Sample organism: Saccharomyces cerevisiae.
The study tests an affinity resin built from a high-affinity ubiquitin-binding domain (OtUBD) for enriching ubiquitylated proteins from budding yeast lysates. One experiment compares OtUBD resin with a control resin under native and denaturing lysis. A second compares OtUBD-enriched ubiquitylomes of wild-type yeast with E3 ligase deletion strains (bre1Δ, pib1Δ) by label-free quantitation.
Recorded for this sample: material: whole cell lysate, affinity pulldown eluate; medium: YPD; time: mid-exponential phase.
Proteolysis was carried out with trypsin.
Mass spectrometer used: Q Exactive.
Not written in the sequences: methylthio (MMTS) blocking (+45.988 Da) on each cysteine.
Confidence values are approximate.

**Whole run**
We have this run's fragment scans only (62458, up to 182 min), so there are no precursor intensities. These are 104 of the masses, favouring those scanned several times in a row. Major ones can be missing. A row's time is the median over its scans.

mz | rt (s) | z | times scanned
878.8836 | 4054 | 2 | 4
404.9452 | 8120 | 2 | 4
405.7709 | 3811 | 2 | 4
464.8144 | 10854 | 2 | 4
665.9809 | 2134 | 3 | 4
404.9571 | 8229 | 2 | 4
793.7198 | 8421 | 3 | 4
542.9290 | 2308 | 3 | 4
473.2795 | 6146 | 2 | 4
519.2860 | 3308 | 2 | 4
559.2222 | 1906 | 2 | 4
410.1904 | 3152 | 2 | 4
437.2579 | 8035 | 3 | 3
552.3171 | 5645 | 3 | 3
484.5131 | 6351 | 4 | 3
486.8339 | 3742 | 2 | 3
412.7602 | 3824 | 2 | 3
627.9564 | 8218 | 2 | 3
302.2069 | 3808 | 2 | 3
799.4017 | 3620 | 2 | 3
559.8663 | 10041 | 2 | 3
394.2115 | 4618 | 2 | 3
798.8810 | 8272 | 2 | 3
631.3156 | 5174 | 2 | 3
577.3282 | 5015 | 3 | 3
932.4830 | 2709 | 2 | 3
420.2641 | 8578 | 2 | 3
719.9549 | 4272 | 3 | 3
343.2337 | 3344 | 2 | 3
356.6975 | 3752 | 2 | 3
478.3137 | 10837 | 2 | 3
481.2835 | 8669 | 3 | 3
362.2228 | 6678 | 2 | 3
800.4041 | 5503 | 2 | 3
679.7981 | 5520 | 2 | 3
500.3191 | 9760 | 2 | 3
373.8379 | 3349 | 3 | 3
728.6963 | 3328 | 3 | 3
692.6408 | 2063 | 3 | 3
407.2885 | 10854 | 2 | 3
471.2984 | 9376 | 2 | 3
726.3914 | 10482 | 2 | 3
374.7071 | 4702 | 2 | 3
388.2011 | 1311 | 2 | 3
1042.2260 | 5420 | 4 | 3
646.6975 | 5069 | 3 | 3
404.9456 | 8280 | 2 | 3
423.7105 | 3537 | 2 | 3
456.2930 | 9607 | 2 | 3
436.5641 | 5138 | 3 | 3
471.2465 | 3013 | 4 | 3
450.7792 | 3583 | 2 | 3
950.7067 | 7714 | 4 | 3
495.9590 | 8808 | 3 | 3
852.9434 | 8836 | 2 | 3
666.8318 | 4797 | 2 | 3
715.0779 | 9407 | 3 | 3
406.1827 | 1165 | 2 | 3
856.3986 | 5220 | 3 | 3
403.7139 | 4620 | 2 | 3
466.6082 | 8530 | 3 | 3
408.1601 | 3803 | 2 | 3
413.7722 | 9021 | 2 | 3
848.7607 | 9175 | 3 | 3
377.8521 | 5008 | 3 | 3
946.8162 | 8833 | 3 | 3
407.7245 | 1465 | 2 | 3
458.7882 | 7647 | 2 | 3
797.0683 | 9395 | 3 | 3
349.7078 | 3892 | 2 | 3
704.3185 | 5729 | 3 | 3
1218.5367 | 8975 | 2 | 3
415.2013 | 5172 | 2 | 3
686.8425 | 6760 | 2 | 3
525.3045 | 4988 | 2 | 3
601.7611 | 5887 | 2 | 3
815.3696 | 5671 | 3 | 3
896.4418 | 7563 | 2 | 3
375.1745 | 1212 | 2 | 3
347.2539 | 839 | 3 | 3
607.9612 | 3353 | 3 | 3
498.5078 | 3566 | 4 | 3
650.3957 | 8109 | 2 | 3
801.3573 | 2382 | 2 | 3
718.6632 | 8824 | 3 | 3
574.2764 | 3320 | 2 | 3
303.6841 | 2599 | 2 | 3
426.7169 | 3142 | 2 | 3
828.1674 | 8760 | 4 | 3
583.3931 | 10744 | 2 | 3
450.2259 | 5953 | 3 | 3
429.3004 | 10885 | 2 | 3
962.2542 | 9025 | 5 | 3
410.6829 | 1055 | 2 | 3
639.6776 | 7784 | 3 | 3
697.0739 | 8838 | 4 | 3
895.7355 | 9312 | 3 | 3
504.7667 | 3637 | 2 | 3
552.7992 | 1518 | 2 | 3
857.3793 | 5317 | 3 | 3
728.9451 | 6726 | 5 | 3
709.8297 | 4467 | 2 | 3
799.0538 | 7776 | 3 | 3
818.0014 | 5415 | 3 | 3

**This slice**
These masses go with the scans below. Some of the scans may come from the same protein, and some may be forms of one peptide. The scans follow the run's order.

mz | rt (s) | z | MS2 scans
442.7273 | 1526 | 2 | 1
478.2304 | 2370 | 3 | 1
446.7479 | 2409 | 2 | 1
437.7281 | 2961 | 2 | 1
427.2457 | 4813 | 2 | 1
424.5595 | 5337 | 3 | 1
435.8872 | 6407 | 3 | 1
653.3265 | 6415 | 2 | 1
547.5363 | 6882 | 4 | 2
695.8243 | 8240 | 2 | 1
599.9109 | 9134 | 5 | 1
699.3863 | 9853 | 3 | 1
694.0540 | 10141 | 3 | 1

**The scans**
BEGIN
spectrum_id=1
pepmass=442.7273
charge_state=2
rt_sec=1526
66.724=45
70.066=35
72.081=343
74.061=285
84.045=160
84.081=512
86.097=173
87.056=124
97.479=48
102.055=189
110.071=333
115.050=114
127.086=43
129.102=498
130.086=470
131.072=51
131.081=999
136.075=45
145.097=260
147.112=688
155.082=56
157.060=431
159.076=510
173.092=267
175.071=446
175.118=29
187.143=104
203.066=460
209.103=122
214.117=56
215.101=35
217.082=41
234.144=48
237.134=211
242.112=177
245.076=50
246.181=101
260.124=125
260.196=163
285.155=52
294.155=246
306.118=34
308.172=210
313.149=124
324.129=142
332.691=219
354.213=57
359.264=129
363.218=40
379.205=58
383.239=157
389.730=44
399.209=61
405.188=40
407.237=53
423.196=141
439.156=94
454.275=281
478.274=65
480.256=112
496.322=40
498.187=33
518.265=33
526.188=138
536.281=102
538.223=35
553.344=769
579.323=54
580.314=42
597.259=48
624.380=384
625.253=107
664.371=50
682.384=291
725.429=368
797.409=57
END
Interpretation: SDEGHVLK
Conf.: 99%
Explained peaks: imm(V) 72.081, imm(E-H2O) 84.045, imm(K-NH3) 84.081, imm(L/I) 86.097, imm(E) 102.055, imm(H) 110.071, y(1)-H2O 129.102, y(1)-NH3 130.086, y(1) 147.112, a(2) 175.071, b(2) 203.066, y(2) 260.196, GHV internal 294.155, EGH-H2O internal 306.118, EGH internal 324.129, y(6)-H2O(2+) 332.691, y(3) 359.264, y(7)(2+) 399.209, GHVL internal 407.237, EGHV internal 423.196, DEGH internal 439.156, y(4) 496.322, b(5) 526.188, y(5) 553.344, a(6) 597.259, b(6) 625.253, y(6)-H2O 664.371, y(6) 682.384, y(7) 797.409
Looks chimeric with: SATAVAHVK [z=2] - b(2) 159.076, y(2) 246.181, b(3) 260.124, y(3) 383.239, y(4) 454.275, y(6) 624.380, y(7) 725.429

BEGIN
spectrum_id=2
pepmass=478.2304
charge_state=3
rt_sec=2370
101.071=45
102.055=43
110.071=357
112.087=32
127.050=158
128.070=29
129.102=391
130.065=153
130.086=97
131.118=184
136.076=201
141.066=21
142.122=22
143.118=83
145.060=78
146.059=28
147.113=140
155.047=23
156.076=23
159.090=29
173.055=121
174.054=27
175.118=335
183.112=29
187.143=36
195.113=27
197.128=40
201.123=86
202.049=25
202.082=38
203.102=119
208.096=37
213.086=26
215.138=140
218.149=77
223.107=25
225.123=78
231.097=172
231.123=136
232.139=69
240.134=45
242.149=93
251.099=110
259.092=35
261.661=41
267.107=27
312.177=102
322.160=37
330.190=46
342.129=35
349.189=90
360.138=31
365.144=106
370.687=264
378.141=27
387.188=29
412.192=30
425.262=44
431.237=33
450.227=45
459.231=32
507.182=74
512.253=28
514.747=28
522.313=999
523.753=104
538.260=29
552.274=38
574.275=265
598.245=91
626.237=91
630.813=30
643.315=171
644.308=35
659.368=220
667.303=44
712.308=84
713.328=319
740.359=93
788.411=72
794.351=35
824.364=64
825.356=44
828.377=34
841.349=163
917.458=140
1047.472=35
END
Interpretation: GDITEEEHPIHR
Conf.: 99%
Explained peaks: imm(E) 102.055, imm(H) 110.071, imm(R-NH3) 112.087, a(2) 145.060, b(2)-H2O 155.047, b(2) 173.055, y(1) 175.118, y(4)(2+) 261.661, y(2) 312.177, y(5)(2+) 330.190, TEE-H2O internal 342.129, TEE internal 360.138, b(4) 387.188, y(3) 425.262, y(7)-H2O(2+) 450.227, y(7)(2+) 459.231, y(8)-H2O(2+) 514.747, y(4) 522.313, y(8)(2+) 523.753, y(9)(2+) 574.275, y(10)(2+) 630.813, y(5) 659.368, y(6) 788.411, y(7) 917.458

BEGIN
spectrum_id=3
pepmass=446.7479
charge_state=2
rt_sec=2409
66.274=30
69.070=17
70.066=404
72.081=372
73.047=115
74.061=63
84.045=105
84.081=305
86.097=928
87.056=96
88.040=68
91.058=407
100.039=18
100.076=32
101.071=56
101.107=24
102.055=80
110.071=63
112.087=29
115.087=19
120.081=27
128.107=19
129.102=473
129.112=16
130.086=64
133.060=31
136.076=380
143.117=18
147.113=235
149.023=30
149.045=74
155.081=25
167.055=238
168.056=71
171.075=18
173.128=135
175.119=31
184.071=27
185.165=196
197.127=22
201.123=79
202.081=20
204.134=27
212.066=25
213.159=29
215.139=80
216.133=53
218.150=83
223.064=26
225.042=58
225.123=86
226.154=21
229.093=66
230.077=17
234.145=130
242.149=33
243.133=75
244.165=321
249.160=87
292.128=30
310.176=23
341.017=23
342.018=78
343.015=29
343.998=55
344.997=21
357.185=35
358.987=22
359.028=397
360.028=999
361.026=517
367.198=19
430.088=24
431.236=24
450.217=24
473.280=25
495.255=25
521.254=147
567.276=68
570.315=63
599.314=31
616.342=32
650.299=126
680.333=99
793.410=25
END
Interpretation: VLGQGAYGK
Conf.: 99%
Explained peaks: imm(V) 72.081, imm(Q-NH3) 84.045, imm(K-NH3) 84.081, imm(L/I) 86.097, imm(Q) 101.071, imm(K) 101.107, y(1)-H2O 129.102, y(1)-NH3 130.086, imm(Y) 136.076, y(1) 147.113, a(2) 185.165, y(2) 204.134, b(2) 213.159, GAY internal 292.128, y(3) 367.198, y(5) 495.255, y(7) 680.333

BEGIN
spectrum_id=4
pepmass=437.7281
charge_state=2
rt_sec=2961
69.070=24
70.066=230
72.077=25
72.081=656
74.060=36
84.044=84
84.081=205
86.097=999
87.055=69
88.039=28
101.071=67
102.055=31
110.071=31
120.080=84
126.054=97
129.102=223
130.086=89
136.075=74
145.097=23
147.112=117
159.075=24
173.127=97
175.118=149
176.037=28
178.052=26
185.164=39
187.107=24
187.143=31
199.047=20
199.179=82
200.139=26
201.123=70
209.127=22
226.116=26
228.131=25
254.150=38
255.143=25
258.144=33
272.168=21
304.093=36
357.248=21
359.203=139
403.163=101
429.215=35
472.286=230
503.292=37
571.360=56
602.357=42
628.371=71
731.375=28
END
Interpretation: SLSDDLPK
Conf.: 40%
Explained peaks: imm(P) 70.066, imm(K-NH3) 84.081, imm(L/I) 86.097, imm(D) 88.039, y(1)-H2O 129.102, y(1)-NH3 130.086, y(1) 147.112, a(2) 173.127, b(2) 201.123, y(4)-NH3(2+) 228.131, y(3) 357.248, precursor-NH3(2+) 429.215, y(4) 472.286

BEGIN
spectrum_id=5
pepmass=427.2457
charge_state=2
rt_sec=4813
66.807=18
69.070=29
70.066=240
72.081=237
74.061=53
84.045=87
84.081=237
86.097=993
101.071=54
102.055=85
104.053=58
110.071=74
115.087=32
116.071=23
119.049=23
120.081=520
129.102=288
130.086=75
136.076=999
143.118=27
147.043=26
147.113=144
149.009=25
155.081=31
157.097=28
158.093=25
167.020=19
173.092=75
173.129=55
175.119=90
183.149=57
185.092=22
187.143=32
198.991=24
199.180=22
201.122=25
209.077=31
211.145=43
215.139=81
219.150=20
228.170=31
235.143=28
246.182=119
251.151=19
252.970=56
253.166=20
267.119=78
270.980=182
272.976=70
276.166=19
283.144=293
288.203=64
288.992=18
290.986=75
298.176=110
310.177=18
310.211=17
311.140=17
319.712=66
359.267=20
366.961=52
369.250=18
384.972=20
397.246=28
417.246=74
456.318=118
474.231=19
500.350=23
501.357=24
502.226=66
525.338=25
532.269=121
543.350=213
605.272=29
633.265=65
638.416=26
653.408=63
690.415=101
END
Interpretation: YFSPIVK
Conf.: 99%
Explained peaks: imm(P) 70.066, imm(V) 72.081, imm(K-NH3) 84.081, imm(L/I) 86.097, imm(F) 120.081, y(1)-H2O 129.102, y(1)-NH3 130.086, imm(Y) 136.076, y(1) 147.113, SP-CO internal 157.097, PI-CO internal 183.149, SP internal 185.092, PI internal 211.145, y(2)-H2O 228.170, y(2) 246.182, a(2) 283.144, SPI internal 298.176, PIV internal 310.211, b(2) 311.140, y(3) 359.267, SPIV internal 397.246, y(4) 456.318, y(5)-H2O 525.338, y(5) 543.350, y(6) 690.415

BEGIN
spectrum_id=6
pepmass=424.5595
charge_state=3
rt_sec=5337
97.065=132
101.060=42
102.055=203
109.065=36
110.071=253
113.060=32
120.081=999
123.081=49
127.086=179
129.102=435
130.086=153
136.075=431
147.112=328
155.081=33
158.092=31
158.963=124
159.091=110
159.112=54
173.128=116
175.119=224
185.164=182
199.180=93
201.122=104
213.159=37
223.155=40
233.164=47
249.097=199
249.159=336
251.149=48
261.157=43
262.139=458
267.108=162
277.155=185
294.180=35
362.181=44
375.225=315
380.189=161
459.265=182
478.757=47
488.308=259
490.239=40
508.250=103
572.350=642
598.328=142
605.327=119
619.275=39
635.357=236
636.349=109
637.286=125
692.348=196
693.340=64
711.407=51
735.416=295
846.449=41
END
Interpretation: EHLQEFIIDK
Conf.: 99%
Explained peaks: a(1) 102.055, imm(H) 110.071, imm(F) 120.081, y(1)-H2O 129.102, y(1)-NH3 130.086, y(1) 147.112, HL-CO internal 223.155, FI-CO internal 233.164, b(2)-H2O 249.097, HL internal 251.149, FI internal 261.157, y(2) 262.139, b(2) 267.108, b(3)-H2O 362.181, y(3) 375.225, b(3) 380.189, y(4) 488.308, b(4)-H2O 490.239, b(4) 508.250, b(5)-H2O 619.275, b(5) 637.286

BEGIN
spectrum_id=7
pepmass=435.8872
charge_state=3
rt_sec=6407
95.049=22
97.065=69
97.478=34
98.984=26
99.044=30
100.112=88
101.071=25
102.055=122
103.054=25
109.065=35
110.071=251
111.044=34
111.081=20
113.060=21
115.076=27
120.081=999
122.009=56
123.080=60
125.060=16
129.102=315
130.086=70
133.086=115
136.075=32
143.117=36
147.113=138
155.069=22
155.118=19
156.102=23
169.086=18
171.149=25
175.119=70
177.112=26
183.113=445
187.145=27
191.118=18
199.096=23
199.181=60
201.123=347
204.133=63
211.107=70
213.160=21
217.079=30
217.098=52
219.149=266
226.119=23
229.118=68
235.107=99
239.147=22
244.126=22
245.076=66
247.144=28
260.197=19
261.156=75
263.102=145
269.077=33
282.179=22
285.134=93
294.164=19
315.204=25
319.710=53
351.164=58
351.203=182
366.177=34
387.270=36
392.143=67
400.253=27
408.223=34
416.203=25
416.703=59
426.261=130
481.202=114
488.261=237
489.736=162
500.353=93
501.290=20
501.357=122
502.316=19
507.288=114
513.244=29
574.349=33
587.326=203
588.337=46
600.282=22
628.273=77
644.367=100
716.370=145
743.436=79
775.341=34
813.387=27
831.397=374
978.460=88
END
Interpretation: EVVFDEVHFGK
Conf.: 99%
Explained peaks: a(1) 102.055, imm(H) 110.071, imm(F) 120.081, y(1)-H2O 129.102, y(1)-NH3 130.086, y(1) 147.113, a(2) 201.123, y(2) 204.133, b(2)-H2O 211.107, VF-CO internal 219.149, b(2) 229.118, FD-CO internal 235.107, DE internal 245.076, VF internal 247.144, FD internal 263.102, HF internal 285.134, y(5)(2+) 294.164, y(3) 351.203, EVH internal 366.177, FDE internal 392.143, y(7)(2+) 416.203, DEVH internal 481.202, y(4) 488.261, y(8)(2+) 489.736, EVHF internal 513.244, y(5) 587.326, y(6) 716.370, y(7)-H2O 813.387, y(7) 831.397, y(8) 978.460

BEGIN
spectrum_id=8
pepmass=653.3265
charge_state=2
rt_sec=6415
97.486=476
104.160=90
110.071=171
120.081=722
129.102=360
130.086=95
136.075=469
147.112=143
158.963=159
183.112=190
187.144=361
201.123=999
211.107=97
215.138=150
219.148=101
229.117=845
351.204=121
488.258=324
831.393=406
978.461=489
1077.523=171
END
The same neutral mass as scan 7, in a different charge state and at about the same time. Shared peaks include scan 7's b(2), y(1), y(3), y(4), y(7) and y(8).
Interpretation: EVVFDEVHFGK
Conf.: 99%
Explained peaks: imm(H) 110.071, imm(F) 120.081, y(1)-H2O 129.102, y(1)-NH3 130.086, y(1) 147.112, a(2) 201.123, b(2)-H2O 211.107, b(2) 229.117, y(3) 351.204, y(4) 488.258, y(7) 831.393, y(8) 978.461, y(9) 1077.523

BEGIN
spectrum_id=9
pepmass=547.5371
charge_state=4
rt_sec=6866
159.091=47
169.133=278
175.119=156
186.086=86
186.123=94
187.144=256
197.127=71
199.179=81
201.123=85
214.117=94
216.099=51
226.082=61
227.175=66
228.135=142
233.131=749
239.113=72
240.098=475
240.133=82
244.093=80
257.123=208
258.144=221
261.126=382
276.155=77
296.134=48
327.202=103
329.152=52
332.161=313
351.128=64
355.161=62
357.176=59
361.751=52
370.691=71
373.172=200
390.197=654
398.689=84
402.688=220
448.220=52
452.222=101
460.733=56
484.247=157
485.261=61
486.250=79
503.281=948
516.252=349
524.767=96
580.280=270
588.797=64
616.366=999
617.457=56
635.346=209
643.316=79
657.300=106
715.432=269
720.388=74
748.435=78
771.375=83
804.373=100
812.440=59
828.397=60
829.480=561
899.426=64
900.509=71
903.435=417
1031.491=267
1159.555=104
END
Interpretation: unidentified

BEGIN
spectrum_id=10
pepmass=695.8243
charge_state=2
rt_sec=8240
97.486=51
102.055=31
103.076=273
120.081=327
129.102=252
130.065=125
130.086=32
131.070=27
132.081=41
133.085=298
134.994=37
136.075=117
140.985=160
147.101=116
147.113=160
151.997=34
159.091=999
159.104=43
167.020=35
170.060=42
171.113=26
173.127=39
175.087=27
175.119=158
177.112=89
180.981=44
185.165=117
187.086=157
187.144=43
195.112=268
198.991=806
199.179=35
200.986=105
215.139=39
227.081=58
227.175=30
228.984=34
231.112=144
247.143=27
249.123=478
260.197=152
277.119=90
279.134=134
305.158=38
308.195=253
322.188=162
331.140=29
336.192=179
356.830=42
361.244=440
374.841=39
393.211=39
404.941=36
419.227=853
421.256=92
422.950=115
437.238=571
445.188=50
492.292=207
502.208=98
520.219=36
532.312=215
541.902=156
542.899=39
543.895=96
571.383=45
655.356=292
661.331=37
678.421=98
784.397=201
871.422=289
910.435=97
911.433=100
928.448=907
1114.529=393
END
Interpretation: EFWGSEYAVFR
Conf.: 99%
Explained peaks: a(1) 102.055, imm(F) 120.081, imm(Y) 136.075, imm(W) 159.091, AV internal 171.113, y(1) 175.119, VF internal 247.143, a(2) 249.123, b(2) 277.119, y(2)-NH3 305.158, y(2) 322.188, WGS internal 331.140, y(3) 421.256, b(3)-H2O 445.188, y(4) 492.292, b(4)-H2O 502.208, b(4) 520.219, y(5) 655.356, y(6) 784.397, y(7) 871.422, y(8)-H2O 910.435, y(8)-NH3 911.433, y(8) 928.448, y(9) 1114.529

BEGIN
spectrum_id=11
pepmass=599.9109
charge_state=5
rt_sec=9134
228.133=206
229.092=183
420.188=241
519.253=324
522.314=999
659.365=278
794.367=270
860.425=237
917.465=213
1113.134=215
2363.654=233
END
Relative to scan 2, this peptide measures about 1562.85 Da heavier. Shared peaks include that scan's y(4), y(5) and y(7).
Interpretation: YQQVLNNILTTFKGDITEEEHPIHR
Conf.: 90%
Explained peaks: QV internal 228.133, NN internal 229.092, b(3) 420.188, b(4) 519.253, y(4) 522.314, y(5) 659.365, b(7) 860.425, y(7) 917.465

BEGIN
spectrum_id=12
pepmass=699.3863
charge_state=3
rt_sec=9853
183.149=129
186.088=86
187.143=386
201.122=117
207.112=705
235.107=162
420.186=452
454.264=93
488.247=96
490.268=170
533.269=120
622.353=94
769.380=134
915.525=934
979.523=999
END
Interpretation: SFNAILGTLTVPIM(ox)FNTLK
Conf.: 90%
Explained peaks: NA internal 186.088, TV internal 201.122, a(2) 207.112, b(2) 235.107, b(4) 420.186, y(8)(2+) 490.268, b(5) 533.269, y(5) 622.353, y(6) 769.380, y(8)-CH4SO 915.525, y(8) 979.523

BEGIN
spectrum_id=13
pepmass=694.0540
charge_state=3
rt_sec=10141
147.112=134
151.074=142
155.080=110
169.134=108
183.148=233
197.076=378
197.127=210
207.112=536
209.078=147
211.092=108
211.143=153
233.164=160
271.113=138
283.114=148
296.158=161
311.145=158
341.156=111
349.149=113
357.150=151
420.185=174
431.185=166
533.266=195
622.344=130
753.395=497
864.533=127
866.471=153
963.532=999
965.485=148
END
Relative to scan 12, the neutral mass is about 16.00 Da lighter. Recurring here: scan 12's b(4), b(5) and y(5). Moved by the same mass: scan 12's y(6) to 753.395, y(8) to 963.532.
Interpretation: SFNAILGTLTVPIMFNTLK
Conf.: 90%
Explained peaks: y(1) 147.112, VP-CO internal 169.134, PI-CO internal 183.148, VP internal 197.127, a(2) 207.112, PI internal 211.143, b(3) 349.149, b(4) 420.185, b(5) 533.266, y(5) 622.344, y(6) 753.395, y(7) 866.471, y(8) 963.532

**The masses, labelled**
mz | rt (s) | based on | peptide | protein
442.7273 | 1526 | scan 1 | SDEGHVLK | PMT4
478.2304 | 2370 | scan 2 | GDITEEEHPIHR | PUF6
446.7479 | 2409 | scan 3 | VLGQGAYGK | YPK3
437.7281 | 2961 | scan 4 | SLSDDLPK (only a guess) | NSA1, if the peptide is right
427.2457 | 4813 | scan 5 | YFSPIVK | PUF6
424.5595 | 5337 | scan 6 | EHLQEFIIDK | PUF6
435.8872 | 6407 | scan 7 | EVVFDEVHFGK | PMT4
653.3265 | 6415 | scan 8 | EVVFDEVHFGK | PMT4
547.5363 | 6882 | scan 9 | unknown | -
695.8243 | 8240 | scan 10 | EFWGSEYAVFR | PUF6
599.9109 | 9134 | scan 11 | YQQVLNNILTTFKGDITEEEHPIHR | PUF6
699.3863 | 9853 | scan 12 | SFNAILGTLTVPIM(ox)FNTLK | PMT4
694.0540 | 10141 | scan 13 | SFNAILGTLTVPIMFNTLK | PMT4

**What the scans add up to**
- Scans 1, 7, 8, 12 and 13: 3 peptides of Dolichyl-phosphate-mannose--protein mannosyltransferase 4 (PMT4, P46971). These scans cover residues 76-86, 143-161 and 461-468 of its 762 residues.
- Scans 2, 5, 6, 10 and 11: 5 peptides of Pumilio homology domain family member 6 (PUF6, Q04373). These scans cover residues 265-275, 418-427, 444-450 and 525-549 of its 656 residues.